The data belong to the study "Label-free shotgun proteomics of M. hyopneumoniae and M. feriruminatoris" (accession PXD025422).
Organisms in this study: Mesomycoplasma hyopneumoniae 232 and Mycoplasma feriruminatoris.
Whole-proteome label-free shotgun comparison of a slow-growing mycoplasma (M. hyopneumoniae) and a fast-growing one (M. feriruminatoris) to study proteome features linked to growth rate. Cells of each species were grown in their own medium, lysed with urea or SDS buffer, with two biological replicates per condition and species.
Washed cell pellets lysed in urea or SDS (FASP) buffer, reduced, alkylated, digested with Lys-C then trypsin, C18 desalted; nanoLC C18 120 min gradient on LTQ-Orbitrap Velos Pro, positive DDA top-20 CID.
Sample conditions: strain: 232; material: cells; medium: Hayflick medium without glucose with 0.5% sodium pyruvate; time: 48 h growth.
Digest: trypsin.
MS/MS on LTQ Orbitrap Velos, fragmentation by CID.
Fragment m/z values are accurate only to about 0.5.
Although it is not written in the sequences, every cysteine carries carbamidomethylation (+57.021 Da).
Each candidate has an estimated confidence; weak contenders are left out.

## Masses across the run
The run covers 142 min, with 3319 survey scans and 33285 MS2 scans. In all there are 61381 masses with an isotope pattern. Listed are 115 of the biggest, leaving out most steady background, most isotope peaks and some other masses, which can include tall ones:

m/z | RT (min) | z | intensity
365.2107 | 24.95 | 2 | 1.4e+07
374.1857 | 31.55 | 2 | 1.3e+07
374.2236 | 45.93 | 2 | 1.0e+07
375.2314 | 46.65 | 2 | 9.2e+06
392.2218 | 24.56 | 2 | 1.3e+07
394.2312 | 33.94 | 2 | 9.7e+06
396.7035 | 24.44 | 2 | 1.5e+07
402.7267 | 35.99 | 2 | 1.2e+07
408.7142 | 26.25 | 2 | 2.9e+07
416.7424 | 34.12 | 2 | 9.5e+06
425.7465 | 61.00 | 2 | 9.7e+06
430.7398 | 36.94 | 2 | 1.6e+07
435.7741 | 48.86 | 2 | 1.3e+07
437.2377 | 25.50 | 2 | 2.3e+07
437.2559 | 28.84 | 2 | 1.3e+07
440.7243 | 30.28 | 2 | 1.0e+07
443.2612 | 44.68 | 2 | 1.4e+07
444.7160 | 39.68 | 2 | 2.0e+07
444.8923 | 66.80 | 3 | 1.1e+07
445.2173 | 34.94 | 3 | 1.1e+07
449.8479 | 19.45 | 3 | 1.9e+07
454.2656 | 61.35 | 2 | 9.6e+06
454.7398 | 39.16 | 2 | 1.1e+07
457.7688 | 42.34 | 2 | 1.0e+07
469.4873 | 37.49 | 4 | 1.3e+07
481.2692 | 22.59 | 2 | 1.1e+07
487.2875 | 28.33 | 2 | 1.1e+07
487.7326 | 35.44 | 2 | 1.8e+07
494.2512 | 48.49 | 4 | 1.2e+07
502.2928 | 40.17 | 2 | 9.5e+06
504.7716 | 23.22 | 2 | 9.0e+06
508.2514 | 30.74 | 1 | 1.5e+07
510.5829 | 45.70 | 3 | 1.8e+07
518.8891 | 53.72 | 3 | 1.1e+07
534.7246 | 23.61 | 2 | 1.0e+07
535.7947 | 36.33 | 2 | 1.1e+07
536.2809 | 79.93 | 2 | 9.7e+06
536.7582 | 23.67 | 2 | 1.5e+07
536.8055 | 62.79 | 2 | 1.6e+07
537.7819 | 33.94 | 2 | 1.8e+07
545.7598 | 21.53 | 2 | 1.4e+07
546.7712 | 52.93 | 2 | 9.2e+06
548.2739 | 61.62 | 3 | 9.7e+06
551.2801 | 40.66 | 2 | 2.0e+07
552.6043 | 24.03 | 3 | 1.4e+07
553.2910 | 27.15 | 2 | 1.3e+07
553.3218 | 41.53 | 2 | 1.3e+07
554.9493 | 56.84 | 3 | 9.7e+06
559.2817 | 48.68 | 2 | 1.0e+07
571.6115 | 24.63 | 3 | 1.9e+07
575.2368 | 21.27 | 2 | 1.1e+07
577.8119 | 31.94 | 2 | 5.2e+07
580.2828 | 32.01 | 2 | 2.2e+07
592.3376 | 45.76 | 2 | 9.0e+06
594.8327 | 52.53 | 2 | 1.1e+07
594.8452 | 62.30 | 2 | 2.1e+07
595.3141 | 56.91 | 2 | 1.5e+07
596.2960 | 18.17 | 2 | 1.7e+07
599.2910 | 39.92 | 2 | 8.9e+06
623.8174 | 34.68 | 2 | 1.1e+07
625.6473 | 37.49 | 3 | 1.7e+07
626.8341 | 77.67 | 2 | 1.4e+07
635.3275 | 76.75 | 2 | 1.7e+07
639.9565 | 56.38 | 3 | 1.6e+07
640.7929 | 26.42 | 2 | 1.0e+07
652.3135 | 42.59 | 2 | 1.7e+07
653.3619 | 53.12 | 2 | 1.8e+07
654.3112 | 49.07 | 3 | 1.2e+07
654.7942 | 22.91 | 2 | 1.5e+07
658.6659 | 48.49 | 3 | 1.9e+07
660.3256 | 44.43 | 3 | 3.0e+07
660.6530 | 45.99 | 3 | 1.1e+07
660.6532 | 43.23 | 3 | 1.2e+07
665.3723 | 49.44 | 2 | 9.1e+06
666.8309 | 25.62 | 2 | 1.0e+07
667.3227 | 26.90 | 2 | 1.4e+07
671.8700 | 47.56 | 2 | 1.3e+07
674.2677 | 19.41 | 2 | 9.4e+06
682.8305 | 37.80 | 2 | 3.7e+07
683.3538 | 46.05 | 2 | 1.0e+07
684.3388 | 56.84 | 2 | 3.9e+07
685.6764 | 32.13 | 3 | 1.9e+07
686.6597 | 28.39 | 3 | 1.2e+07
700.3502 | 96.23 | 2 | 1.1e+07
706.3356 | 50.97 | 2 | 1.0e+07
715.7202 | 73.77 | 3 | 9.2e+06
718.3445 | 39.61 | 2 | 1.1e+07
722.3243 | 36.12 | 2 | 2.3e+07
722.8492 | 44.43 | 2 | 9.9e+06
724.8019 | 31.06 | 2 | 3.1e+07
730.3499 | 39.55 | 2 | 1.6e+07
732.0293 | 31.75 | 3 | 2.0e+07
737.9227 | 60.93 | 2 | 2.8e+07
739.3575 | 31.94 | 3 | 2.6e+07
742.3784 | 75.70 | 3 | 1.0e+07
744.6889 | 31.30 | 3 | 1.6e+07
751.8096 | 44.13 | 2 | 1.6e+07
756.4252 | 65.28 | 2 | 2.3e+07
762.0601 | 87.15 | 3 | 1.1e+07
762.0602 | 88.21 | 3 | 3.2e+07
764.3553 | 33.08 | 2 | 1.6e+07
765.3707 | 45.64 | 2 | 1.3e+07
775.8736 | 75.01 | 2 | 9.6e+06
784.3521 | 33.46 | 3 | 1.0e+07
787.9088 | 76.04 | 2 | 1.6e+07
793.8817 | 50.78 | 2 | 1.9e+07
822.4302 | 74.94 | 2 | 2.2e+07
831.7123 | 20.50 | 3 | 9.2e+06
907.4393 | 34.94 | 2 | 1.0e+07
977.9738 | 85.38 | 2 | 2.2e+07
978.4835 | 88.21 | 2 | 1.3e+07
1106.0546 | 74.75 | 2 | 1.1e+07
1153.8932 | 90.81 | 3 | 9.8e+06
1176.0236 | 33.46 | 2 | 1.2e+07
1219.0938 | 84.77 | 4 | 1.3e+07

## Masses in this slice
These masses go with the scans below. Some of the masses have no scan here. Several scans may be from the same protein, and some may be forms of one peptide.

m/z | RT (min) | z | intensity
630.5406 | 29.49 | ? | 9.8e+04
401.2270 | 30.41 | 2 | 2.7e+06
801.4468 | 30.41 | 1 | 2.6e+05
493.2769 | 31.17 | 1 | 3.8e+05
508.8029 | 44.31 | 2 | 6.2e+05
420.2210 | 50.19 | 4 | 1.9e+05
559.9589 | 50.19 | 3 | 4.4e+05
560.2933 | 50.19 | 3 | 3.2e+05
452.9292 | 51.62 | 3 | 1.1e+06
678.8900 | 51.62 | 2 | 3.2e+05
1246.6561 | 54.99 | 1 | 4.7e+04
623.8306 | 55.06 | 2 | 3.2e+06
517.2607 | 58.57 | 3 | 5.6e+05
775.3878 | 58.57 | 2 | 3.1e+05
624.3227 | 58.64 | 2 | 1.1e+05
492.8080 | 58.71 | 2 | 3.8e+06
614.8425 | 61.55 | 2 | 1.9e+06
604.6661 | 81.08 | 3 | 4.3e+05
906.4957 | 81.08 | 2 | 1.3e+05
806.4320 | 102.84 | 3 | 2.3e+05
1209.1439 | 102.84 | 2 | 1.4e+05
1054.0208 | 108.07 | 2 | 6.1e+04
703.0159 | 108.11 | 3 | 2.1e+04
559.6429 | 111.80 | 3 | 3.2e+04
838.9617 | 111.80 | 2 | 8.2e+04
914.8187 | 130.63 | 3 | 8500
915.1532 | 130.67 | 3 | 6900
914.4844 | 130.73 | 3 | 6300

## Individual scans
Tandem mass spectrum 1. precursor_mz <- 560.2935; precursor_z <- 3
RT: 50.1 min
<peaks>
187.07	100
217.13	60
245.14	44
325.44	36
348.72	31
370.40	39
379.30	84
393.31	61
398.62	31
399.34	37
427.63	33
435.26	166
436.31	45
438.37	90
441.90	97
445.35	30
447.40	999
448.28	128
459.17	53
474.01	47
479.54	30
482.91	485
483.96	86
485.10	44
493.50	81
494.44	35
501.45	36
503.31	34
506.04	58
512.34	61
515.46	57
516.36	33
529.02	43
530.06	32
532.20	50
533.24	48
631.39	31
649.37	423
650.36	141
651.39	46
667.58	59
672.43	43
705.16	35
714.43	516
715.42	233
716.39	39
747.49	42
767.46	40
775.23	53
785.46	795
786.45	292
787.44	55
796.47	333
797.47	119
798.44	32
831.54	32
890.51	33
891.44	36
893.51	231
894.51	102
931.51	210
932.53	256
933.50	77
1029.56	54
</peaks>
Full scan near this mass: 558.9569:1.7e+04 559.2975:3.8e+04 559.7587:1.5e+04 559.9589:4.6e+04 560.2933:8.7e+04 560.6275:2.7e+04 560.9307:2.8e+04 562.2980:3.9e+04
Best hit: LREISDAPFVDCKK isolated at M+1
Confidence in the match: confident, 99%
Source protein: Elongation factor Ts (tsf, Q601Z2, Mesomycoplasma hyopneumoniae)
Peaks accounted for:
| m/z | ion |
|---|---|
| 435.26 | y3+ |
| 649.37 | y5+ |
| 796.47 | y6+ |
| 893.51 | y7+ |
| 447.40 | y7++ |
| 482.91 | y8++ |
| 399.34 | b3+ |
| 512.34 | b4+ |
| 714.43 | b6+ |
| 785.46 | b7+ |
| 393.31 | b7++ |
| 441.90 | b8++ |
| 1029.56 | b9+ |
| 515.46 | b9++ |
| 438.37 | y7-H2O++ |
| 767.46 | b7-H2O+ |
| 436.31 | y3+ isotope |
| 650.36 | y5+ isotope |
| 715.42 | b6+ isotope |
| 786.45 | b7+ isotope |
| 797.47 | y6+ isotope |
| 894.51 | y7+ isotope |

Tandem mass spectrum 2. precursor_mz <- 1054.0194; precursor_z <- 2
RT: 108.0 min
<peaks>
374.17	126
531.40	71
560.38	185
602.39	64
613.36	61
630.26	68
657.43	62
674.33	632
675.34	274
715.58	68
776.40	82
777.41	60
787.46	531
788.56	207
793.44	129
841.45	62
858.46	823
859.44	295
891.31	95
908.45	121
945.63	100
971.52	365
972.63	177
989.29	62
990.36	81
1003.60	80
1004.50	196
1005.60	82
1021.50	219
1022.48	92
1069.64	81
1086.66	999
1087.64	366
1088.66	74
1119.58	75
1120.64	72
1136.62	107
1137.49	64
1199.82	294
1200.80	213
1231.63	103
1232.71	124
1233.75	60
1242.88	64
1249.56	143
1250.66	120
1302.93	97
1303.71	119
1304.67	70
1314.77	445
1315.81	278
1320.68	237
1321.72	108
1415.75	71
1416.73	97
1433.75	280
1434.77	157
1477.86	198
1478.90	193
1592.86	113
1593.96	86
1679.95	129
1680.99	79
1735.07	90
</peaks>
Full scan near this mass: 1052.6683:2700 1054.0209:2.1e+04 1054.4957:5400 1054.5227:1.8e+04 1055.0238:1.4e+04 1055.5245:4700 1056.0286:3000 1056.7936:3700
Best hit: ALENSDYDIDLAINWLNK
Confidence in the match: confident, 99%
Source protein: Elongation factor Ts (tsf, Q601Z2, Mesomycoplasma hyopneumoniae)
Peaks accounted for:
| m/z | ion |
|---|---|
| 374.17 | y3+ |
| 560.38 | y4+ |
| 674.33 | y5+ |
| 787.46 | y6+ |
| 858.46 | y7+ |
| 971.52 | y8+ |
| 1086.66 | y9+ |
| 1199.82 | y10+ |
| 1314.77 | y11+ |
| 1477.86 | y12+ |
| 1592.86 | y13+ |
| 1679.95 | y14+ |
| 630.26 | b6+ |
| 793.44 | b7+ |
| 908.45 | b8+ |
| 1021.50 | b9+ |
| 1136.62 | b10+ |
| 1249.56 | b11+ |
| 1320.68 | b12+ |
| 1433.75 | b13+ |
| 657.43 | y5-NH3+ |
| 841.45 | y7-NH3+ |
| 1069.64 | y9-NH3+ |
| 613.36 | b6-NH3+ |
| 776.40 | b7-NH3+ |
| 891.31 | b8-NH3+ |
| 1004.50 | b9-NH3+ |
| 1119.58 | b10-NH3+ |
| 1231.63 | b11-H2O+ |
| 1303.71 | b12-NH3+ |
| 1415.75 | b13-H2O+ |
| 1416.73 | b13-NH3+ |
| 602.39 | a6+ |
| 675.34 | y5+ isotope |
| 788.56 | y6+ isotope |
| 859.44 | y7+ isotope |
| 972.63 | y8+ isotope |
| 1005.60 | b9-NH3+ isotope |
| 1022.48 | b9+ isotope |
| 1087.64 | y9+ isotope |
| 1137.49 | b10+ isotope |
| 1200.80 | y10+ isotope |
| 1250.66 | b11+ isotope |
| 1304.67 | b12-NH3+ isotope |
| 1315.81 | y11+ isotope |
| 1321.72 | b12+ isotope |
| 1434.77 | b13+ isotope |
| 1478.90 | y12+ isotope |
| 1593.96 | y13+ isotope |
| 1680.99 | y14+ isotope |

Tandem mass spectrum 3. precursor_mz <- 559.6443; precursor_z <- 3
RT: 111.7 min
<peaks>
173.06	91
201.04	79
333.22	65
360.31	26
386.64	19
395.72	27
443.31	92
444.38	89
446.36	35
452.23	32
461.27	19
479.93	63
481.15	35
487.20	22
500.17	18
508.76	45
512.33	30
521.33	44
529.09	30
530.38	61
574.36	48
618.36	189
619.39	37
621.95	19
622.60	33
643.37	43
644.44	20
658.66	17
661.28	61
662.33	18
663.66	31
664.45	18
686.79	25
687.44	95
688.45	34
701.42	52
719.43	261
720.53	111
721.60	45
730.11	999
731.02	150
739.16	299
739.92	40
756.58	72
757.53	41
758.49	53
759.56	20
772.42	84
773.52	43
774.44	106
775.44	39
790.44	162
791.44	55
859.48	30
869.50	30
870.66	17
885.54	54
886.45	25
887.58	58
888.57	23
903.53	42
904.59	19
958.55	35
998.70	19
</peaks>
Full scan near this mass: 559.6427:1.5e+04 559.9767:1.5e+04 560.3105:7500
Best hit: SISELMILATATIGEK
Confidence in the match: confident, 99%
Source protein: Elongation factor Ts (tsf, Q601Z2, Mesomycoplasma hyopneumoniae)
Peaks accounted for:
| m/z | ion |
|---|---|
| 333.22 | y3+ |
| 446.36 | y4+ |
| 618.36 | y6+ |
| 719.43 | y7+ |
| 790.44 | y8+ |
| 395.72 | y8++ |
| 903.53 | y9+ |
| 452.23 | y9++ |
| 508.76 | y10++ |
| 574.36 | y11++ |
| 739.16 | y14++ |
| 661.28 | b6+ |
| 774.44 | b7+ |
| 887.58 | b8+ |
| 958.55 | b9+ |
| 479.93 | b9++ |
| 772.42 | y8-H2O+ |
| 885.54 | y9-H2O+ |
| 443.31 | y9-H2O++ |
| 730.11 | y14-H2O++ |
| 512.33 | b5-H2O+ |
| 643.37 | b6-H2O+ |
| 869.50 | b8-H2O+ |
| 521.33 | b10-H2O++ |
| 173.06 | a2+ |
| 619.39 | y6+ isotope |
| 644.44 | b6-H2O+ isotope |
| 662.33 | b6+ isotope |
| 720.53 | y7+ isotope |
| 773.52 | y8-H2O+ isotope |
| 775.44 | b7+ isotope |
| 791.44 | y8+ isotope |
| 870.66 | b8-H2O+ isotope |
| 886.45 | y9-H2O+ isotope |
| 888.57 | b8+ isotope |
| 904.59 | y9+ isotope |

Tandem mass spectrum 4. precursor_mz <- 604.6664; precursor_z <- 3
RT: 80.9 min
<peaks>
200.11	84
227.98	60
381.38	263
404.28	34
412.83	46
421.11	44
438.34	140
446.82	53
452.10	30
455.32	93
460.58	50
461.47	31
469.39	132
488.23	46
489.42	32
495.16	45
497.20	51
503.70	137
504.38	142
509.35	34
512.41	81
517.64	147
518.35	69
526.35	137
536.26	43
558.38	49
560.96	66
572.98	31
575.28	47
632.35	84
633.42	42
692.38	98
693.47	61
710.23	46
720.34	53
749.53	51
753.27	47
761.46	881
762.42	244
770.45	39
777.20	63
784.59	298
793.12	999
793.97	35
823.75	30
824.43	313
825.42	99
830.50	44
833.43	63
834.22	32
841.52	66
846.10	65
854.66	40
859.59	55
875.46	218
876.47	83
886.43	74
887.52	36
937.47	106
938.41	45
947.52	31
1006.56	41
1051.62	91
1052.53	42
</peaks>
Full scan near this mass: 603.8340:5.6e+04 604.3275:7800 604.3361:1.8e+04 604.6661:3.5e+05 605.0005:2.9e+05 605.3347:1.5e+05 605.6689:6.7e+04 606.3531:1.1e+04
Best hit: NISMHVAALNPQYILK
Confidence in the match: confident, 99%
Source protein: Elongation factor Ts (tsf, Q601Z2, Mesomycoplasma hyopneumoniae)
Peaks accounted for:
| m/z | ion |
|---|---|
| 536.26 | y4+ |
| 761.46 | y6+ |
| 381.38 | y6++ |
| 875.46 | y7+ |
| 438.34 | y7++ |
| 749.53 | y13++ |
| 793.12 | y14++ |
| 824.43 | b8+ |
| 412.83 | b8++ |
| 937.47 | b9+ |
| 469.39 | b9++ |
| 1051.62 | b10+ |
| 526.35 | b10++ |
| 720.34 | b13++ |
| 833.43 | b15++ |
| 518.35 | y4-H2O+ |
| 200.11 | a2+ |
| 762.42 | y6+ isotope |
| 825.42 | b8+ isotope |
| 876.47 | y7+ isotope |
| 938.41 | b9+ isotope |
| 1052.53 | b10+ isotope |

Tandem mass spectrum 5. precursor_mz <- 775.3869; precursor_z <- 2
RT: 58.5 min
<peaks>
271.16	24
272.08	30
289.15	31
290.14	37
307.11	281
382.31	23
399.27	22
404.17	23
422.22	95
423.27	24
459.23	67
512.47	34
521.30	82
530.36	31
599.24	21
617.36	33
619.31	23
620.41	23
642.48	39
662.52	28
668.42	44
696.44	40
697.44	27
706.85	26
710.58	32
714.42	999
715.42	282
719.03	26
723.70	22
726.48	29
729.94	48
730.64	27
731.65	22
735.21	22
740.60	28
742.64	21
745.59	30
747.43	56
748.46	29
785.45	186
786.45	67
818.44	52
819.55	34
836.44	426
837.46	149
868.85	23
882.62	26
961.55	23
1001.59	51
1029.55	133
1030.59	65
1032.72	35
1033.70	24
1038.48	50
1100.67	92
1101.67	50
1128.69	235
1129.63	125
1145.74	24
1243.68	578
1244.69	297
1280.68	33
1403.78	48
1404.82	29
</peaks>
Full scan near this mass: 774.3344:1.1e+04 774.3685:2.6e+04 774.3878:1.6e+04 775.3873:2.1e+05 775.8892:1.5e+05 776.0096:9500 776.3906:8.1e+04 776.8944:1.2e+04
Best hit: LREISDAPFVDCK
Confidence in the match: confident, 99%
Source protein: Elongation factor Ts (tsf, Q601Z2, Mesomycoplasma hyopneumoniae)
Peaks accounted for:
| m/z | ion |
|---|---|
| 307.11 | y2+ |
| 422.22 | y3+ |
| 521.30 | y4+ |
| 668.42 | y5+ |
| 836.44 | y7+ |
| 1038.48 | y9+ |
| 1280.68 | y11+ |
| 719.03 | y12++ |
| 399.27 | b3+ |
| 512.47 | b4+ |
| 714.42 | b6+ |
| 785.45 | b7+ |
| 882.62 | b8+ |
| 1029.55 | b9+ |
| 1128.69 | b10+ |
| 1243.68 | b11+ |
| 1403.78 | b12+ |
| 289.15 | y2-H2O+ |
| 290.14 | y2-NH3+ |
| 404.17 | y3-H2O+ |
| 747.43 | y6-H2O+ |
| 818.44 | y7-H2O+ |
| 382.31 | b3-NH3+ |
| 696.44 | b6-H2O+ |
| 1001.59 | a9+ |
| 1100.67 | a10+ |
| 423.27 | y3+ isotope |
| 715.42 | b6+ isotope |
| 786.45 | b7+ isotope |
| 819.55 | y7-H2O+ isotope |
| 837.46 | y7+ isotope |
| 1030.59 | b9+ isotope |
| 1129.63 | b10+ isotope |
| 1244.69 | b11+ isotope |
| 1404.82 | b12+ isotope |

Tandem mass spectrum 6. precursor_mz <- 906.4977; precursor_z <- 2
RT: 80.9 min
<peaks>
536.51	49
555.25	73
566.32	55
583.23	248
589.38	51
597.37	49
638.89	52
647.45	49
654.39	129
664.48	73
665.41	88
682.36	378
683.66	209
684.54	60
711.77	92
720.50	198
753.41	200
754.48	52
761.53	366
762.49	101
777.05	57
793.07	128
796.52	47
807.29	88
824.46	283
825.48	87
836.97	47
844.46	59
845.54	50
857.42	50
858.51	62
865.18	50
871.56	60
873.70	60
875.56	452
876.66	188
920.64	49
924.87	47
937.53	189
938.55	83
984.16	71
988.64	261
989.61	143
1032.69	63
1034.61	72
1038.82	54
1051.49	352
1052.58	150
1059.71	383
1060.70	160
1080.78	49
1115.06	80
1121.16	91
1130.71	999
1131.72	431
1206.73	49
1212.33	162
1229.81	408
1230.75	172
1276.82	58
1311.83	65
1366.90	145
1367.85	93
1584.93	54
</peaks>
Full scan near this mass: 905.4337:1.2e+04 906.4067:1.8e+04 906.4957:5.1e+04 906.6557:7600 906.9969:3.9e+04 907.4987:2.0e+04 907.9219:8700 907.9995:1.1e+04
The same neutral mass as scan 4, in a different charge state and at about the same time. Recurring here: scan 4's b8+, b9+, b10+, b13++, y4+, y6+, y7+ and y14++.
Best hit: NISMHVAALNPQYILK
Confidence in the match: confident, 99%
Source protein: Elongation factor Ts (tsf, Q601Z2, Mesomycoplasma hyopneumoniae)
Peaks accounted for:
| m/z | ion |
|---|---|
| 536.51 | y4+ |
| 664.48 | y5+ |
| 761.53 | y6+ |
| 875.56 | y7+ |
| 988.64 | y8+ |
| 1059.71 | y9+ |
| 1130.71 | y10+ |
| 1229.81 | y11+ |
| 1366.90 | y12+ |
| 1584.93 | y14+ |
| 793.07 | y14++ |
| 583.23 | b5+ |
| 682.36 | b6+ |
| 753.41 | b7+ |
| 824.46 | b8+ |
| 937.53 | b9+ |
| 1051.49 | b10+ |
| 1276.82 | b12+ |
| 638.89 | b12++ |
| 720.50 | b13++ |
| 647.45 | y5-NH3+ |
| 858.51 | y7-NH3+ |
| 566.32 | b5-NH3+ |
| 665.41 | b6-NH3+ |
| 920.64 | b9-NH3+ |
| 1034.61 | b10-NH3+ |
| 555.25 | a5+ |
| 654.39 | a6+ |
| 796.52 | a8+ |
| 754.48 | b7+ isotope |
| 762.49 | y6+ isotope |
| 825.48 | b8+ isotope |
| 876.66 | y7+ isotope |
| 938.55 | b9+ isotope |
| 989.61 | y8+ isotope |
| 1052.58 | b10+ isotope |
| 1060.70 | y9+ isotope |
| 1131.72 | y10+ isotope |
| 1230.75 | y11+ isotope |
| 1367.85 | y12+ isotope |

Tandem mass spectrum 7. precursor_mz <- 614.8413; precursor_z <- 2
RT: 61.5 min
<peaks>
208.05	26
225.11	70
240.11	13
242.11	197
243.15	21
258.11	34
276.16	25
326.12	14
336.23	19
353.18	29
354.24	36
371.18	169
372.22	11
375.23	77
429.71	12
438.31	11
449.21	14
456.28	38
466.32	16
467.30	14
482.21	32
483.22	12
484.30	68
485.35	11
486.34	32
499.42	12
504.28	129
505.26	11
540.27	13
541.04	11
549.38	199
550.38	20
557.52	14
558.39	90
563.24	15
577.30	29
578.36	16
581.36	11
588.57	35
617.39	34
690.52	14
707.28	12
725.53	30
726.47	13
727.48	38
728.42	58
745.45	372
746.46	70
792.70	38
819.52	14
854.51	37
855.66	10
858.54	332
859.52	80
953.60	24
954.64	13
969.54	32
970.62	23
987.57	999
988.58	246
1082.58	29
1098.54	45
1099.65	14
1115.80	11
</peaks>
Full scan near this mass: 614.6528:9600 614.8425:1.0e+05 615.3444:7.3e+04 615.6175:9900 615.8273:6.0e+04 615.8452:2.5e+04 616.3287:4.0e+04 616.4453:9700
Best hit: LQEIQLEVEK
Confidence in the match: confident, 99%
Source protein: Elongation factor Ts (tsf, Q601Z2, Mesomycoplasma hyopneumoniae)
Peaks accounted for:
| m/z | ion |
|---|---|
| 276.16 | y2+ |
| 375.23 | y3+ |
| 504.28 | y4+ |
| 617.39 | y5+ |
| 745.45 | y6+ |
| 858.54 | y7+ |
| 987.57 | y8+ |
| 558.39 | y9++ |
| 242.11 | b2+ |
| 371.18 | b3+ |
| 484.30 | b4+ |
| 725.53 | b6+ |
| 854.51 | b7+ |
| 953.60 | b8+ |
| 1082.58 | b9+ |
| 258.11 | y2-H2O+ |
| 486.34 | y4-H2O+ |
| 727.48 | y6-H2O+ |
| 728.42 | y6-NH3+ |
| 969.54 | y8-H2O+ |
| 1098.54 | y9-NH3+ |
| 549.38 | y9-H2O++ |
| 225.11 | b2-NH3+ |
| 353.18 | b3-H2O+ |
| 354.24 | b3-NH3+ |
| 456.28 | a4+ |
| 372.22 | b3+ isotope |
| 485.35 | b4+ isotope |
| 505.26 | y4+ isotope |
| 726.47 | b6+ isotope |
| 746.46 | y6+ isotope |
| 855.66 | b7+ isotope |
| 859.52 | y7+ isotope |
| 954.64 | b8+ isotope |
| 988.58 | y8+ isotope |
| 1099.65 | y9-NH3+ isotope |

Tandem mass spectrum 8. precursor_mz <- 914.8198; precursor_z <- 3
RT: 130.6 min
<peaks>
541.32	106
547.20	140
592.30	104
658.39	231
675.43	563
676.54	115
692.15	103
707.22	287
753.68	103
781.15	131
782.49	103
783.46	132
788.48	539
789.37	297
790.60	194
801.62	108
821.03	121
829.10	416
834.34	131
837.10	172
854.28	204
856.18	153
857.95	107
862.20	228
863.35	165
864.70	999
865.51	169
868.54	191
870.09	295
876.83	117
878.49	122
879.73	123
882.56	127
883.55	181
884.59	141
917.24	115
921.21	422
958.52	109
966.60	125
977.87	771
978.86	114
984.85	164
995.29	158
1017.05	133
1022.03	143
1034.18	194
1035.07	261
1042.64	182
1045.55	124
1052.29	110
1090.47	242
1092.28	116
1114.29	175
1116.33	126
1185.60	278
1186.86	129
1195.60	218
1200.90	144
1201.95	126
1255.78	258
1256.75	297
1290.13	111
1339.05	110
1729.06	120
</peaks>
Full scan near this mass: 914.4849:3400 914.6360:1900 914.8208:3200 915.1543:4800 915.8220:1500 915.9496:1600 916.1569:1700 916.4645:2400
Best hit: IGELLLANDFVNLEDALLIQDEAGR isolated at M+1
Confidence in the match: likely, 75%
Runners-up: IGELLLANDFVN[Deamidated]LEDALLIQDEAGR - unlikely, 10%
Source protein: Elongation factor Ts (tsf, Q601Z2, Mesomycoplasma hyopneumoniae)
Peaks accounted for (first sequence):
| m/z | ion |
|---|---|
| 547.20 | y5+ |
| 675.43 | y6+ |
| 788.48 | y7+ |
| 1200.90 | y11+ |
| 1052.29 | y19++ |
| 1185.60 | b11+ |
| 707.22 | b13++ |
| 864.70 | b16++ |
| 921.21 | b17++ |
| 977.87 | b18++ |
| 1034.18 | b19++ |
| 1255.78 | b23++ |
| 658.39 | y6-NH3+ |
| 883.55 | y8-H2O+ |
| 676.54 | y6+ isotope |
| 789.37 | y7+ isotope |
| 1201.95 | y11+ isotope |

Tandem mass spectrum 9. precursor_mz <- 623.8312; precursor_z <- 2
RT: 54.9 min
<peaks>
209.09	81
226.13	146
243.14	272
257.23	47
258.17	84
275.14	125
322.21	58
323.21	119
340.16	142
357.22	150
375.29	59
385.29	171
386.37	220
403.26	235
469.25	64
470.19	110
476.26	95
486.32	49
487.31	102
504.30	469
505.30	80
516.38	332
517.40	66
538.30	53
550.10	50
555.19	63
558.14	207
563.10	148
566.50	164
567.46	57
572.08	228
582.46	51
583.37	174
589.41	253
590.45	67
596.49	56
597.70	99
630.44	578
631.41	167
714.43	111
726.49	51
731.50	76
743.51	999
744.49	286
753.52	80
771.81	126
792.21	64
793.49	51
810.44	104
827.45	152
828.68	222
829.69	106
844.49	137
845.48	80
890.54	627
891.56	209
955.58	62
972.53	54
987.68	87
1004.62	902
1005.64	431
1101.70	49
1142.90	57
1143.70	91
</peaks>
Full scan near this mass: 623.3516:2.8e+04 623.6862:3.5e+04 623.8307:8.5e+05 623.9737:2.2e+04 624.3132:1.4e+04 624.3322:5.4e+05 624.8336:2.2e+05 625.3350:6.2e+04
Best hit: NQNFINLQQK
Confidence in the match: confident, 99%
Source protein: Elongation factor Ts (tsf, Q601Z2, Mesomycoplasma hyopneumoniae)
Peaks accounted for:
| m/z | ion |
|---|---|
| 275.14 | y2+ |
| 403.26 | y3+ |
| 516.38 | y4+ |
| 630.44 | y5+ |
| 743.51 | y6+ |
| 890.54 | y7+ |
| 1004.62 | y8+ |
| 243.14 | b2+ |
| 357.22 | b3+ |
| 504.30 | b4+ |
| 731.50 | b6+ |
| 844.49 | b7+ |
| 972.53 | b8+ |
| 257.23 | y2-H2O+ |
| 258.17 | y2-NH3+ |
| 385.29 | y3-H2O+ |
| 726.49 | y6-NH3+ |
| 226.13 | b2-NH3+ |
| 340.16 | b3-NH3+ |
| 486.32 | b4-H2O+ |
| 487.31 | b4-NH3+ |
| 714.43 | b6-NH3+ |
| 827.45 | b7-NH3+ |
| 955.58 | b8-NH3+ |
| 476.26 | a4+ |
| 589.41 | a5+ |
| 505.30 | b4+ isotope |
| 517.40 | y4+ isotope |
| 631.41 | y5+ isotope |
| 744.49 | y6+ isotope |
| 845.48 | b7+ isotope |
| 891.56 | y7+ isotope |
| 1005.64 | y8+ isotope |

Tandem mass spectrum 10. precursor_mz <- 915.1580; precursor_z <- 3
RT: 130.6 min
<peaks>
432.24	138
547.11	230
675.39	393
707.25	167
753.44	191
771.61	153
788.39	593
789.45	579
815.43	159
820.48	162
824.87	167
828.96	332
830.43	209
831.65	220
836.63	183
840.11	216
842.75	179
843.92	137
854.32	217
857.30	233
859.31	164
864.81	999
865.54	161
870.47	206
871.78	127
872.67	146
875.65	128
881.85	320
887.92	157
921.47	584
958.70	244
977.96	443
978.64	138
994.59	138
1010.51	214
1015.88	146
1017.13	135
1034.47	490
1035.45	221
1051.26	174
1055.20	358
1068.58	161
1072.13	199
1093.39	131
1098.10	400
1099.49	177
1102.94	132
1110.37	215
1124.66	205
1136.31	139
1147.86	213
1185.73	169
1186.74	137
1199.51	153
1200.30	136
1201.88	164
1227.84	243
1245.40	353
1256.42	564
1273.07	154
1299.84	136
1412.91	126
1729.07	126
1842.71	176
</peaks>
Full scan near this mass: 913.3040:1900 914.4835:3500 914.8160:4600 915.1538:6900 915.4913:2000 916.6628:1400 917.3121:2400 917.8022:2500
Best hit: IGELLLANDFVNLEDALLIQDEAGR isolated at M+2
Confidence in the match: possible, 45%
Runners-up: IGELLLANDFVN[Deamidated]LEDALLIQDEAGR isolated at M+1 - possible, 40%
Source protein: Elongation factor Ts (tsf, Q601Z2, Mesomycoplasma hyopneumoniae)
Peaks accounted for (first sequence):
| m/z | ion |
|---|---|
| 432.24 | y4+ |
| 547.11 | y5+ |
| 675.39 | y6+ |
| 788.39 | y7+ |
| 1185.73 | b11+ |
| 1299.84 | b12+ |
| 1412.91 | b13+ |
| 707.25 | b13++ |
| 771.61 | b14++ |
| 864.81 | b16++ |
| 977.96 | b18++ |
| 1034.47 | b19++ |
| 1098.10 | b20++ |
| 921.47 | b17++ or b9-H2O+ |
| 1068.58 | b10-H2O+ or y10-NH3+ |
| 1186.74 | b11+ isotope |

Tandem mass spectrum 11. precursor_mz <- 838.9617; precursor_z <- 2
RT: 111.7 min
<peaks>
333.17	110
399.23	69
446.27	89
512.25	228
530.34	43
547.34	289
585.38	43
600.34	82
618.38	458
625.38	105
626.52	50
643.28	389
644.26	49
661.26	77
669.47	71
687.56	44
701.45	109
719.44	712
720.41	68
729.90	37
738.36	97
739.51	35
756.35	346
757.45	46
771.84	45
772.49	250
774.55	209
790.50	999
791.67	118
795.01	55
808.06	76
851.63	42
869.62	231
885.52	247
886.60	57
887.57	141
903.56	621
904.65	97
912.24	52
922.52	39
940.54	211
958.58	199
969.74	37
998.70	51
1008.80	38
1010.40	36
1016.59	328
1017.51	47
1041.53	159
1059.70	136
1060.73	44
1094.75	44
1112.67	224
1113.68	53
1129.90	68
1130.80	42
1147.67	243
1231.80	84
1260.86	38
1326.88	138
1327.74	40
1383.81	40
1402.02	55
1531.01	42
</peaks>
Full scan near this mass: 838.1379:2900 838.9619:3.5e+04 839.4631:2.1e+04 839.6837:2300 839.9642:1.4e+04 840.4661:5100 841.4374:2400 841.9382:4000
Same neutral mass as scan 3, in a different charge state and at about the same time. Shared peaks include that scan's b8+, b9+, y3+, y4+, y6+, y7+, y8+ and y9+.
Best hit: SISELMILATATIGEK
Confidence in the match: confident, 99%
Source protein: Elongation factor Ts (tsf, Q601Z2, Mesomycoplasma hyopneumoniae)
Peaks accounted for:
| m/z | ion |
|---|---|
| 333.17 | y3+ |
| 446.27 | y4+ |
| 547.34 | y5+ |
| 618.38 | y6+ |
| 719.44 | y7+ |
| 790.50 | y8+ |
| 903.56 | y9+ |
| 1016.59 | y10+ |
| 1147.67 | y11+ |
| 1260.86 | y12+ |
| 661.26 | b6+ |
| 774.55 | b7+ |
| 887.57 | b8+ |
| 958.58 | b9+ |
| 1059.70 | b10+ |
| 1231.80 | b12+ |
| 600.34 | y6-H2O+ |
| 701.45 | y7-H2O+ |
| 772.49 | y8-H2O+ |
| 885.52 | y9-H2O+ |
| 998.70 | y10-H2O+ |
| 729.90 | y14-H2O++ |
| 399.23 | b4-H2O+ |
| 512.25 | b5-H2O+ |
| 643.28 | b6-H2O+ |
| 756.35 | b7-H2O+ |
| 869.62 | b8-H2O+ |
| 940.54 | b9-H2O+ |
| 1041.53 | b10-H2O+ |
| 1112.67 | b11-H2O+ |
| 1326.88 | b13-H2O+ |
| 1383.81 | b14-H2O+ |
| 644.26 | b6-H2O+ isotope |
| 720.41 | y7+ isotope |
| 791.67 | y8+ isotope |
| 904.65 | y9+ isotope |
| 1017.51 | y10+ isotope |
| 1060.73 | b10+ isotope |
| 1113.68 | b11-H2O+ isotope |
| 1327.74 | b13-H2O+ isotope |

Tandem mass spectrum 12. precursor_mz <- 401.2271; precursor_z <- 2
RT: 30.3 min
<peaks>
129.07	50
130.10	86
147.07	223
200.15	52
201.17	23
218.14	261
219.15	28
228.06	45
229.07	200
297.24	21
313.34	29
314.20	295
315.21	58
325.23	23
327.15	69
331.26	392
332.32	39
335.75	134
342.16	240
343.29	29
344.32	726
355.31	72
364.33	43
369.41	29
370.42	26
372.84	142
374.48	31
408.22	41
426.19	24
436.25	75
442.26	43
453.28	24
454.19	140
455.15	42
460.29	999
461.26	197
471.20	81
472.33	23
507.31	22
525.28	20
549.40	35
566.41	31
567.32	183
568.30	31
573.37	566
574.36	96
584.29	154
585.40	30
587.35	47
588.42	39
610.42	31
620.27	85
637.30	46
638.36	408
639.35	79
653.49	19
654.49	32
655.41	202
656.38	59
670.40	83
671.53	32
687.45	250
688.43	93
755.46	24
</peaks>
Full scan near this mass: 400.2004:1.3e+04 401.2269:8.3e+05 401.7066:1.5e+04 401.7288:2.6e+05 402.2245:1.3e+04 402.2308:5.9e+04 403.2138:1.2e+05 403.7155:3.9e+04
Best hit: GGNLEIAK
Confidence in the match: confident, 99%
Source protein: Elongation factor Ts (tsf, Q601Z2, Mesomycoplasma hyopneumoniae)
Peaks accounted for:
| m/z | ion |
|---|---|
| 147.07 | y1+ |
| 218.14 | y2+ |
| 331.26 | y3+ |
| 460.29 | y4+ |
| 573.37 | y5+ |
| 687.45 | y6+ |
| 344.32 | y6++ |
| 372.84 | y7++ |
| 229.07 | b3+ |
| 342.16 | b4+ |
| 471.20 | b5+ |
| 584.29 | b6+ |
| 655.41 | b7+ |
| 129.07 | y1-H2O+ |
| 130.10 | y1-NH3+ |
| 200.15 | y2-H2O+ |
| 442.26 | y4-H2O+ |
| 670.40 | y6-NH3+ |
| 325.23 | b4-NH3+ |
| 453.28 | b5-H2O+ |
| 454.19 | b5-NH3+ |
| 567.32 | b6-NH3+ |
| 637.30 | b7-H2O+ |
| 638.36 | b7-NH3+ |
| 314.20 | y3-NH3+ or a4+ |
| 455.15 | b5-NH3+ isotope |
| 461.26 | y4+ isotope |
| 472.33 | b5+ isotope |
| 568.30 | b6-NH3+ isotope |
| 574.36 | y5+ isotope |
| 585.40 | b6+ isotope |
| 639.35 | b7-NH3+ isotope |
| 656.38 | b7+ isotope |
| 671.53 | y6-NH3+ isotope |
| 688.43 | y6+ isotope |

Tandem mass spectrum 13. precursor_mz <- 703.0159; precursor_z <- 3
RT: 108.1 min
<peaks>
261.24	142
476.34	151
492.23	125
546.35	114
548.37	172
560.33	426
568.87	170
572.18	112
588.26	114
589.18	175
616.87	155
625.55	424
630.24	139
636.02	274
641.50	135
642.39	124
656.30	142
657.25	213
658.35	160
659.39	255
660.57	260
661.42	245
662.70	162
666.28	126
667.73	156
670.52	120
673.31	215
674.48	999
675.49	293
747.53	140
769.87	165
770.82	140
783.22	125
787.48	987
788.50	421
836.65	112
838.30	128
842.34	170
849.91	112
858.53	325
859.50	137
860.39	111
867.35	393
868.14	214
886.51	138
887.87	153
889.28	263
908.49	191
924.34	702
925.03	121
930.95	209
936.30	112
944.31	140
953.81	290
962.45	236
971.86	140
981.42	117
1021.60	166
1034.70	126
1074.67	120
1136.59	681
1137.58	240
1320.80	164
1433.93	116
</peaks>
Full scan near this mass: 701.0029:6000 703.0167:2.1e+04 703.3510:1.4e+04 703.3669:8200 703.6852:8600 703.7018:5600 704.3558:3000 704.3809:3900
The same neutral mass as scan 2, in a different charge state and at about the same time. Shared peaks include scan 2's b8+, b9+, b10+, b12+, y4+, y5+, y6+ and y7+.
Best hit: ALENSDYDIDLAINWLNK
Confidence in the match: confident, 99%
Source protein: Elongation factor Ts (tsf, Q601Z2, Mesomycoplasma hyopneumoniae)
Peaks accounted for:
| m/z | ion |
|---|---|
| 261.24 | y2+ |
| 560.33 | y4+ |
| 674.48 | y5+ |
| 787.48 | y6+ |
| 858.53 | y7+ |
| 630.24 | b6+ |
| 908.49 | b8+ |
| 1021.60 | b9+ |
| 1136.59 | b10+ |
| 568.87 | b10++ |
| 625.55 | b11++ |
| 1320.80 | b12+ |
| 867.35 | b15++ |
| 924.34 | b16++ |
| 675.49 | y5+ isotope |
| 788.50 | y6+ isotope |
| 859.50 | y7+ isotope |
| 1137.58 | b10+ isotope |

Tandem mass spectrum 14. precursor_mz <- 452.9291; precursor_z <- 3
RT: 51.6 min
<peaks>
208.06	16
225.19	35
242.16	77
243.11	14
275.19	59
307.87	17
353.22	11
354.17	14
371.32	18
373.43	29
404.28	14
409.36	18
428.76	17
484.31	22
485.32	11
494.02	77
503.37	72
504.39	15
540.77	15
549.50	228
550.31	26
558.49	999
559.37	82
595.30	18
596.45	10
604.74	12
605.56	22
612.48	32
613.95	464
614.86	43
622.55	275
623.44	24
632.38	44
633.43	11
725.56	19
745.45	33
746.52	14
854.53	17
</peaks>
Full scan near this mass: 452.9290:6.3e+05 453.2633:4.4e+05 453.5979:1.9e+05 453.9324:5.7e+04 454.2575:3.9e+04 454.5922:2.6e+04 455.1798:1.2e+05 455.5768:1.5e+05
Relative to scan 7, this peptide measures about 128.10 Da heavier. Recurring here: scan 7's b2+, b4+ and b7+. Shifted by that mass, divided by the ion's charge: that scan's y3+ to 503.37 (y4+ here), y4+ to 632.38 (y5+ here), y5+ to 745.45 (y6+ here), y9++ to 622.55 (y10++ here).
Best hit: LQEIQLEVEKK
Confidence in the match: confident, 99%
Source protein: Elongation factor Ts (tsf, Q601Z2, Mesomycoplasma hyopneumoniae)
Peaks accounted for:
| m/z | ion |
|---|---|
| 275.19 | y2+ |
| 503.37 | y4+ |
| 632.38 | y5+ |
| 745.45 | y6+ |
| 373.43 | y6++ |
| 494.02 | y8++ |
| 558.49 | y9++ |
| 622.55 | y10++ |
| 242.16 | b2+ |
| 484.31 | b4+ |
| 612.48 | b5+ |
| 854.53 | b7+ |
| 549.50 | y9-H2O++ |
| 225.19 | b2-NH3+ |
| 504.39 | y4+ isotope |
| 633.43 | y5+ isotope |
| 746.52 | y6+ isotope |

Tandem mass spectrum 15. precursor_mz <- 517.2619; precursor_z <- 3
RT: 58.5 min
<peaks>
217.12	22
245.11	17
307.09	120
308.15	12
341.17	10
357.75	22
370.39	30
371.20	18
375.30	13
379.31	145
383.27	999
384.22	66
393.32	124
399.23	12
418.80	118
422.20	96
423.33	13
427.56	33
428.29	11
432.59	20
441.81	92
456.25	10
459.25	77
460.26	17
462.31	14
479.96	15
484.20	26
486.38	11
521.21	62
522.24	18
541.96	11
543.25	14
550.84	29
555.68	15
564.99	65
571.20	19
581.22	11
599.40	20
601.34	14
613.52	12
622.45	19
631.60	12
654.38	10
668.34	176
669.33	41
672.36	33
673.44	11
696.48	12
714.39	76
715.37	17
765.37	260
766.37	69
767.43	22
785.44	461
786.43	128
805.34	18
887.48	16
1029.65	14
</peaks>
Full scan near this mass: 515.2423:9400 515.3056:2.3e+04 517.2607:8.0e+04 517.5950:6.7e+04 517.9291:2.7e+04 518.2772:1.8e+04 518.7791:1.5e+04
Same neutral mass as scan 5, in a different charge state and at about the same time. Shared peaks include that scan's b6+, b7+, y2+, y3+, y4+ and y5+.
Best hit: LREISDAPFVDCK
Confidence in the match: confident, 99%
Source protein: Elongation factor Ts (tsf, Q601Z2, Mesomycoplasma hyopneumoniae)
Peaks accounted for:
| m/z | ion |
|---|---|
| 307.09 | y2+ |
| 422.20 | y3+ |
| 521.21 | y4+ |
| 668.34 | y5+ |
| 765.37 | y6+ |
| 383.27 | y6++ |
| 418.80 | y7++ |
| 599.40 | b5+ |
| 714.39 | b6+ |
| 357.75 | b6++ |
| 785.44 | b7+ |
| 393.32 | b7++ |
| 441.81 | b8++ |
| 564.99 | b10++ |
| 423.33 | y3+ isotope |
| 522.24 | y4+ isotope |
| 669.33 | y5+ isotope |
| 715.37 | b6+ isotope |
| 766.37 | y6+ isotope |
| 786.43 | b7+ isotope |

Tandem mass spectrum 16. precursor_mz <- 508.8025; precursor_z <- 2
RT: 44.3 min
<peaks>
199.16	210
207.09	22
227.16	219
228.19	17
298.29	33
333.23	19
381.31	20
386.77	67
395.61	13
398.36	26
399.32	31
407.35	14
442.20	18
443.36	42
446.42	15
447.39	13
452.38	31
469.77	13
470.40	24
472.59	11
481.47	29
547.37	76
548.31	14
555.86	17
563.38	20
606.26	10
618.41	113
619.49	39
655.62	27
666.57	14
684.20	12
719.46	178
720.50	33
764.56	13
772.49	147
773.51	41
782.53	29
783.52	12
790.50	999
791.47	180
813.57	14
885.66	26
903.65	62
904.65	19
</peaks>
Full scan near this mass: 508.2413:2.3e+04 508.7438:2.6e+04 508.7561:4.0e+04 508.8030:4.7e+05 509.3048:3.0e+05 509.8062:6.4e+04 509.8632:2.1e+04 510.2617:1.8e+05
Relative to scan 11, the neutral mass is about 660.32 Da lighter. Shared peaks include scan 11's y3+, y5+, y6+, y7+, y8+ and y9+. Shifted by that mass: that scan's b8+ to 227.16 (b2+ here), b9+ to 298.29 (b3+ here), b10+ to 399.32 (b4+ here).
Best hit: ILATATIGEK
Confidence in the match: confident, 99%
Source protein: Elongation factor Ts (tsf, Q601Z2, Mesomycoplasma hyopneumoniae)
Peaks accounted for:
| m/z | ion |
|---|---|
| 333.23 | y3+ |
| 547.37 | y5+ |
| 618.41 | y6+ |
| 719.46 | y7+ |
| 790.50 | y8+ |
| 903.65 | y9+ |
| 227.16 | b2+ |
| 298.29 | b3+ |
| 399.32 | b4+ |
| 470.40 | b5+ |
| 772.49 | y8-H2O+ |
| 386.77 | y8-H2O++ |
| 885.66 | y9-H2O+ |
| 443.36 | y9-H2O++ |
| 199.16 | a2+ |
| 548.31 | y5+ isotope |
| 619.49 | y6+ isotope |
| 720.50 | y7+ isotope |
| 791.47 | y8+ isotope |
| 904.65 | y9+ isotope |

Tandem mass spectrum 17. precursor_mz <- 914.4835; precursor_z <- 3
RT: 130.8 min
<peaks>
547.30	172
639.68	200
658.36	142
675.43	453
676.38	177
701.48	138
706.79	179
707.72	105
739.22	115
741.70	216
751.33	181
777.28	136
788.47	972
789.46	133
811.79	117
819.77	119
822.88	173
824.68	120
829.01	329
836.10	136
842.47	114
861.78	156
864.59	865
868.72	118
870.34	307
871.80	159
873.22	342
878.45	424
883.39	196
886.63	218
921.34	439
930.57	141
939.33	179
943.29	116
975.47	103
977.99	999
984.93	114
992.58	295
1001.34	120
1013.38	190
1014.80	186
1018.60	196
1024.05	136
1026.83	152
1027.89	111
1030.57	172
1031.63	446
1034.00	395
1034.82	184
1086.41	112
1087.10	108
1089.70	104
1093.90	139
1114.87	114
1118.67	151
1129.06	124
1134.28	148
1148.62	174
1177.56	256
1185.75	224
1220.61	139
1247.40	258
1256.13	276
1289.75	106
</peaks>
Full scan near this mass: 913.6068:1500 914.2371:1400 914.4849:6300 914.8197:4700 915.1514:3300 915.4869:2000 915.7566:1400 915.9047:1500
Best hit: IGELLLANDFVNLEDALLIQDEAGR
Confidence in the match: probable, 90%
Source protein: Elongation factor Ts (tsf, Q601Z2, Mesomycoplasma hyopneumoniae)
Peaks accounted for:
| m/z | ion |
|---|---|
| 547.30 | y5+ |
| 675.43 | y6+ |
| 788.47 | y7+ |
| 1014.80 | y9+ |
| 824.68 | b8+ |
| 1185.75 | b11+ |
| 864.59 | b16++ |
| 921.34 | b17++ |
| 977.99 | b18++ |
| 1034.00 | b19++ |
| 658.36 | y6-NH3+ |
| 676.38 | y6+ isotope |
| 789.46 | y7+ isotope |

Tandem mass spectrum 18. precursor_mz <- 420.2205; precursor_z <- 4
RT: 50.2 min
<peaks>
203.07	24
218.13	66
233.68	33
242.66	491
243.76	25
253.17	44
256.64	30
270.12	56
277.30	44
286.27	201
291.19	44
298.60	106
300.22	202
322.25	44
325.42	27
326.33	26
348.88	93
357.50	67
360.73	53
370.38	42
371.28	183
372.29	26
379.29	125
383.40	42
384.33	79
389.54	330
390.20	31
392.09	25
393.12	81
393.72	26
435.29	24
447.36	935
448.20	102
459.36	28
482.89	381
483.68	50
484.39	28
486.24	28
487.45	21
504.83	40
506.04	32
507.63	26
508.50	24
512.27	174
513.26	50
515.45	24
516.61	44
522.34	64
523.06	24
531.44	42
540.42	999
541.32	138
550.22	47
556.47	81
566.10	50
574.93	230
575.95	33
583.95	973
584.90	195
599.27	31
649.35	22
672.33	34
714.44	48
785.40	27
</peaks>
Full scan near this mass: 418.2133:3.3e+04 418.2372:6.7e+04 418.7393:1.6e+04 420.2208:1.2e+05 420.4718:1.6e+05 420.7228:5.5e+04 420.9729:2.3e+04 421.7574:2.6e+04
Compared with scan 15, the neutral mass is about 128.09 Da heavier. Recurring here: that scan's b5+, b6+, b7+ and b7++. Moved by the same mass, divided by the ion's charge: that scan's y2+ to 435.29 (y3+ here), y3+ to 550.22 (y4+ here), y4+ to 649.35 (y5+ here), y6++ to 447.36 (y7++ here), y7++ to 482.89 (y8++ here).
Best hit: LREISDAPFVDCKK
Confidence in the match: confident, 99%
Source protein: Elongation factor Ts (tsf, Q601Z2, Mesomycoplasma hyopneumoniae)
Peaks accounted for:
| m/z | ion |
|---|---|
| 435.29 | y3+ |
| 550.22 | y4+ |
| 649.35 | y5+ |
| 447.36 | y7++ |
| 298.60 | y7+++ |
| 482.89 | y8++ |
| 540.42 | y9++ |
| 583.95 | y10++ |
| 389.54 | y10+++ |
| 270.12 | b2+ |
| 512.27 | b4+ |
| 599.27 | b5+ |
| 300.22 | b5++ |
| 714.44 | b6+ |
| 785.40 | b7+ |
| 393.12 | b7++ |
| 574.93 | y10-H2O++ |
| 371.28 | a3+ |
| 513.26 | b4+ isotope |

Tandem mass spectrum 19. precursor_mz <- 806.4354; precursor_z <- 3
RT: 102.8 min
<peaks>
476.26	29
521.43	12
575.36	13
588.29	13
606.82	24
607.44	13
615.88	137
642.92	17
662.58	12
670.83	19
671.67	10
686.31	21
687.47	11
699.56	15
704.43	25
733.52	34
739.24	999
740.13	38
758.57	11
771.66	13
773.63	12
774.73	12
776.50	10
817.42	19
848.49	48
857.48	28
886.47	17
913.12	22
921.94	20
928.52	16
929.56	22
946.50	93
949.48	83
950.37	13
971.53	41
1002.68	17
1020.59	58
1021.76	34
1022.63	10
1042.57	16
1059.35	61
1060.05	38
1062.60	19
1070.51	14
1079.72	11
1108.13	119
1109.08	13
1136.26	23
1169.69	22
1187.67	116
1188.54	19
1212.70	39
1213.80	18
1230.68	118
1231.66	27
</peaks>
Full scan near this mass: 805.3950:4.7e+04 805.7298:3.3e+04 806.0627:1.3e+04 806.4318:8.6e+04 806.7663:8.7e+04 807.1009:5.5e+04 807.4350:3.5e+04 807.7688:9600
Best hit: QLSEFVLELQPLATDSAVTVEK
Confidence in the match: confident, 99%
Source protein: Elongation factor Ts (tsf, Q601Z2, Mesomycoplasma hyopneumoniae)
Peaks accounted for:
| m/z | ion |
|---|---|
| 476.26 | y4+ |
| 733.52 | y7+ |
| 848.49 | y8+ |
| 949.48 | y9+ |
| 1020.59 | y10+ |
| 1230.68 | y12+ |
| 615.88 | y12++ |
| 857.48 | y16++ |
| 704.43 | b6+ |
| 946.50 | b8+ |
| 1187.67 | b10+ |
| 921.94 | b17++ |
| 1212.70 | y12-H2O+ |
| 606.82 | y12-H2O++ |
| 686.31 | b6-H2O+ |
| 929.56 | b8-NH3+ |
| 1169.69 | b10-H2O+ |
| 913.12 | b17-H2O++ |
| 687.47 | b6-H2O+ isotope |
| 950.37 | y9+ isotope |
| 1021.76 | y10+ isotope |
| 1188.54 | b10+ isotope |
| 1213.80 | y12-H2O+ isotope |
| 1231.66 | y12+ isotope |

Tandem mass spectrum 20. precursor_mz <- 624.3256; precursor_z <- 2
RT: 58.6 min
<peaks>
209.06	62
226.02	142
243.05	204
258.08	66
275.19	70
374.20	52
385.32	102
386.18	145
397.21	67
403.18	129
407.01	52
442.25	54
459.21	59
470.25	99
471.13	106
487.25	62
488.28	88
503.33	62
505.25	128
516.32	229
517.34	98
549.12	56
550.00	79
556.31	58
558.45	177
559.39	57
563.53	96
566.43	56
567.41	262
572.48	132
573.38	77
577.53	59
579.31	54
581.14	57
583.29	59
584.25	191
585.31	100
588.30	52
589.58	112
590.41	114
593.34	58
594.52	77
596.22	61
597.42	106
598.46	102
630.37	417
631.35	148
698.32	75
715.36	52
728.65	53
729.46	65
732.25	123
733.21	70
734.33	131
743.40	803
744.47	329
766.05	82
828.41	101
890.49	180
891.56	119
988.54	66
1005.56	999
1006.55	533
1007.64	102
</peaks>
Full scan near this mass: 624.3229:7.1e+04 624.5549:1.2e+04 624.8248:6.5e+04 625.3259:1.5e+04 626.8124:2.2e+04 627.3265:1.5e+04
Against scan 9, this peptide measures about 0.99 Da heavier. The peaks in common include that scan's b2+, y2+, y3+, y4+, y5+, y6+ and y7+.
Best hit: NQN[Deamidated]FINLQQK
Confidence in the match: confident, 98%
Source protein: Elongation factor Ts (tsf, Q601Z2, Mesomycoplasma hyopneumoniae)
Peaks accounted for:
| m/z | ion |
|---|---|
| 275.19 | y2+ |
| 403.18 | y3+ |
| 516.32 | y4+ |
| 630.37 | y5+ |
| 743.40 | y6+ |
| 890.49 | y7+ |
| 1005.56 | y8+ |
| 503.33 | y8++ |
| 567.41 | y9++ |
| 243.05 | b2+ |
| 505.25 | b4+ |
| 732.25 | b6+ |
| 258.08 | y2-NH3+ |
| 386.18 | y3-NH3+ |
| 988.54 | y8-NH3+ |
| 226.02 | b2-NH3+ |
| 487.25 | b4-H2O+ |
| 488.28 | b4-NH3+ |
| 715.36 | b6-NH3+ |
| 828.41 | b7-NH3+ |
| 517.34 | y4+ isotope |
| 631.35 | y5+ isotope |
| 733.21 | b6+ isotope |
| 744.47 | y6+ isotope |
| 891.56 | y7+ isotope |
| 1006.55 | y8+ isotope |

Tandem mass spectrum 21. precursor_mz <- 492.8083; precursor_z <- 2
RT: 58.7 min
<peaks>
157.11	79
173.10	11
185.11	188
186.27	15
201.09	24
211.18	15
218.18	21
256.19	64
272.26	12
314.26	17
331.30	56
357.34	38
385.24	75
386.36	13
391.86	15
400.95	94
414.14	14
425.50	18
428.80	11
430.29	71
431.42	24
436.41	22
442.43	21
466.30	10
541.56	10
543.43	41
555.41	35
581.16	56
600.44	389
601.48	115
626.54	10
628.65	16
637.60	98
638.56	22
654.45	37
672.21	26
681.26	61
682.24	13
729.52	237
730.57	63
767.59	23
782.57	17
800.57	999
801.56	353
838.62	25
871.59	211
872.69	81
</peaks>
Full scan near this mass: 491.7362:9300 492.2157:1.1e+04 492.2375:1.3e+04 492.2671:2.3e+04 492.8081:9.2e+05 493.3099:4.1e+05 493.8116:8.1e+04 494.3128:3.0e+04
Best hit: IAAEGLVLAK
Confidence in the match: confident, 99%
Source protein: Elongation factor Ts (tsf, Q601Z2, Mesomycoplasma hyopneumoniae)
Peaks accounted for:
| m/z | ion |
|---|---|
| 218.18 | y2+ |
| 331.30 | y3+ |
| 430.29 | y4+ |
| 543.43 | y5+ |
| 600.44 | y6+ |
| 729.52 | y7+ |
| 800.57 | y8+ |
| 400.95 | y8++ |
| 871.59 | y9+ |
| 436.41 | y9++ |
| 185.11 | b2+ |
| 256.19 | b3+ |
| 385.24 | b4+ |
| 442.43 | b5+ |
| 555.41 | b6+ |
| 654.45 | b7+ |
| 767.59 | b8+ |
| 838.62 | b9+ |
| 201.09 | y2-NH3+ |
| 157.11 | a2+ |
| 357.34 | a4+ |
| 386.36 | b4+ isotope |
| 431.42 | y4+ isotope |
| 601.48 | y6+ isotope |
| 730.57 | y7+ isotope |
| 801.56 | y8+ isotope |
| 872.69 | y9+ isotope |

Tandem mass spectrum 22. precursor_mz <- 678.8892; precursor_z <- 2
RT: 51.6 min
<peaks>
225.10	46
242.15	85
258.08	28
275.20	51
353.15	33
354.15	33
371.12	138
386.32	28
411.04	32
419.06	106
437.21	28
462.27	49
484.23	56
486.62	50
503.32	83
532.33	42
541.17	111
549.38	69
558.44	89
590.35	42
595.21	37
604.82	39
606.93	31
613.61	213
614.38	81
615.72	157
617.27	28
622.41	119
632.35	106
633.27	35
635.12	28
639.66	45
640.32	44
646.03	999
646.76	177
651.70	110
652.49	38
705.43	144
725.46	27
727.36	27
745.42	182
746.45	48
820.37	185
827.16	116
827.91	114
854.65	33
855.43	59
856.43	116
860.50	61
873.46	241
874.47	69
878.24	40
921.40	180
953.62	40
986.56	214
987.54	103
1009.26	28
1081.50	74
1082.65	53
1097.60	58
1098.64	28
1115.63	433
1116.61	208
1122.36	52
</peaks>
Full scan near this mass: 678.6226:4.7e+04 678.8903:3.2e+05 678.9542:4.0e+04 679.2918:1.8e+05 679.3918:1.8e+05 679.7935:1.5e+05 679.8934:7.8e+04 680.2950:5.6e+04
The same neutral mass as scan 14, at another charge and at about the same time. Recurring here: scan 14's b2+, b4+, y2+, y4+, y5+, y6+, y9++ and y10++.
Best hit: LQEIQLEVEKK
Confidence in the match: confident, 99%
Source protein: Elongation factor Ts (tsf, Q601Z2, Mesomycoplasma hyopneumoniae)
Peaks accounted for:
| m/z | ion |
|---|---|
| 275.20 | y2+ |
| 503.32 | y4+ |
| 632.35 | y5+ |
| 745.42 | y6+ |
| 873.46 | y7+ |
| 437.21 | y7++ |
| 986.56 | y8+ |
| 1115.63 | y9+ |
| 558.44 | y9++ |
| 622.41 | y10++ |
| 242.15 | b2+ |
| 371.12 | b3+ |
| 484.23 | b4+ |
| 725.46 | b6+ |
| 953.62 | b8+ |
| 258.08 | y2-NH3+ |
| 386.32 | y3-H2O+ |
| 727.36 | y6-H2O+ |
| 855.43 | y7-H2O+ |
| 856.43 | y7-NH3+ |
| 1097.60 | y9-H2O+ |
| 225.10 | b2-NH3+ |
| 353.15 | b3-H2O+ |
| 354.15 | b3-NH3+ |
| 595.21 | b5-NH3+ |
| 633.27 | y5+ isotope |
| 746.45 | y6+ isotope |
| 874.47 | y7+ isotope |
| 987.54 | y8+ isotope |
| 1116.61 | y9+ isotope |

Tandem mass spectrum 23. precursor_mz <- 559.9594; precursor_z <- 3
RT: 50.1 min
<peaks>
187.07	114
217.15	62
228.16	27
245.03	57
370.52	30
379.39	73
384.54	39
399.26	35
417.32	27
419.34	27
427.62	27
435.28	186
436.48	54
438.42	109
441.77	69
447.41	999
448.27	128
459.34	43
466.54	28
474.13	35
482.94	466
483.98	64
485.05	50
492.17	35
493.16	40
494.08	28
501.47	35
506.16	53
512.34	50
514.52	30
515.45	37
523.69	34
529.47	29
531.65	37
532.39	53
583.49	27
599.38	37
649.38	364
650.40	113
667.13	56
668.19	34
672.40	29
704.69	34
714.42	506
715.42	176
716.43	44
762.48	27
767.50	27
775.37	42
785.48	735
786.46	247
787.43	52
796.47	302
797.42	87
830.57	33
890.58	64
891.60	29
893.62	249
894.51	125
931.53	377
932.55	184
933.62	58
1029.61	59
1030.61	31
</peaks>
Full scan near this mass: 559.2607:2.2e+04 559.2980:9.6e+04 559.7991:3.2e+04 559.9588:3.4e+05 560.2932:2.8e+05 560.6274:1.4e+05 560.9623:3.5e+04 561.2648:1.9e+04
Same neutral mass as scan 18, at another charge and at about the same time. Recurring here: that scan's b4+, b5+, b6+, b7+, y3+, y5+, y7++ and y8++.
Best hit: LREISDAPFVDCKK
Confidence in the match: confident, 99%
Source protein: Elongation factor Ts (tsf, Q601Z2, Mesomycoplasma hyopneumoniae)
Peaks accounted for:
| m/z | ion |
|---|---|
| 435.28 | y3+ |
| 649.38 | y5+ |
| 796.47 | y6+ |
| 893.62 | y7+ |
| 447.41 | y7++ |
| 482.94 | y8++ |
| 399.26 | b3+ |
| 512.34 | b4+ |
| 599.38 | b5+ |
| 714.42 | b6+ |
| 785.48 | b7+ |
| 441.77 | b8++ |
| 1029.61 | b9+ |
| 515.45 | b9++ |
| 417.32 | y3-H2O+ |
| 438.42 | y7-H2O++ |
| 767.50 | b7-H2O+ |
| 650.40 | y5+ isotope |
| 715.42 | b6+ isotope |
| 786.46 | b7+ isotope |
| 797.42 | y6+ isotope |
| 894.51 | y7+ isotope |
| 1030.61 | b9+ isotope |

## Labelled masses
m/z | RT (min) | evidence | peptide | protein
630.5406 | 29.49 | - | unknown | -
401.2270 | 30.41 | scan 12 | GGNLEIAK | tsf
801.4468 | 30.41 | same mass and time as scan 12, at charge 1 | GGNLEIAK | tsf
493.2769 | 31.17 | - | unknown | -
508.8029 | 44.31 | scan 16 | ILATATIGEK | tsf
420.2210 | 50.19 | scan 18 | LREISDAPFVDCKK | tsf
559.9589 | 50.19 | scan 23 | LREISDAPFVDCKK | tsf
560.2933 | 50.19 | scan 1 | LREISDAPFVDCKK isolated at M+1 | tsf
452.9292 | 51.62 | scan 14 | LQEIQLEVEKK | tsf
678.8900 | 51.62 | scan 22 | LQEIQLEVEKK | tsf
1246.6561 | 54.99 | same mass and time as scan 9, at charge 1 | NQNFINLQQK | tsf
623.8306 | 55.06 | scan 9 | NQNFINLQQK | tsf
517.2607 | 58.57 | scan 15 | LREISDAPFVDCK | tsf
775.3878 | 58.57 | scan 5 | LREISDAPFVDCK | tsf
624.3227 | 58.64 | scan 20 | NQN[Deamidated]FINLQQK | tsf
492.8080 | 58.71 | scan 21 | IAAEGLVLAK | tsf
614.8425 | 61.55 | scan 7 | LQEIQLEVEK | tsf
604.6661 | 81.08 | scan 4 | NISMHVAALNPQYILK | tsf
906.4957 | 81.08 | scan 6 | NISMHVAALNPQYILK | tsf
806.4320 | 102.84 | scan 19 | QLSEFVLELQPLATDSAVTVEK | tsf
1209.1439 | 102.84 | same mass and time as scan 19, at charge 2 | QLSEFVLELQPLATDSAVTVEK | tsf
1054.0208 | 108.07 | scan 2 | ALENSDYDIDLAINWLNK | tsf
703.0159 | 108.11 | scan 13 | ALENSDYDIDLAINWLNK | tsf
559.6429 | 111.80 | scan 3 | SISELMILATATIGEK | tsf
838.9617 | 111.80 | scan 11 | SISELMILATATIGEK | tsf
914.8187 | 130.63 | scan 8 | IGELLLANDFVNLEDALLIQDEAGR isolated at M+1 (uncertain) | tsf
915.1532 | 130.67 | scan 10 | IGELLLANDFVNLEDALLIQDEAGR isolated at M+2 (uncertain) | tsf
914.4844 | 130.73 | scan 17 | IGELLLANDFVNLEDALLIQDEAGR | tsf

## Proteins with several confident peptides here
- Scans 1, 2, 3, 4, 5, 6, 7, 8, 9, 10, 11, 12, 13, 14, 15, 16, 17, 18, 19, 20, 21, 22 and 23: 13 peptides of Elongation factor Ts (tsf, Q601Z2, Mesomycoplasma hyopneumoniae). These scans cover residues 13-44, 57-66, 87-137, 172-195, 203-213 and 240-261 of its 303 residues.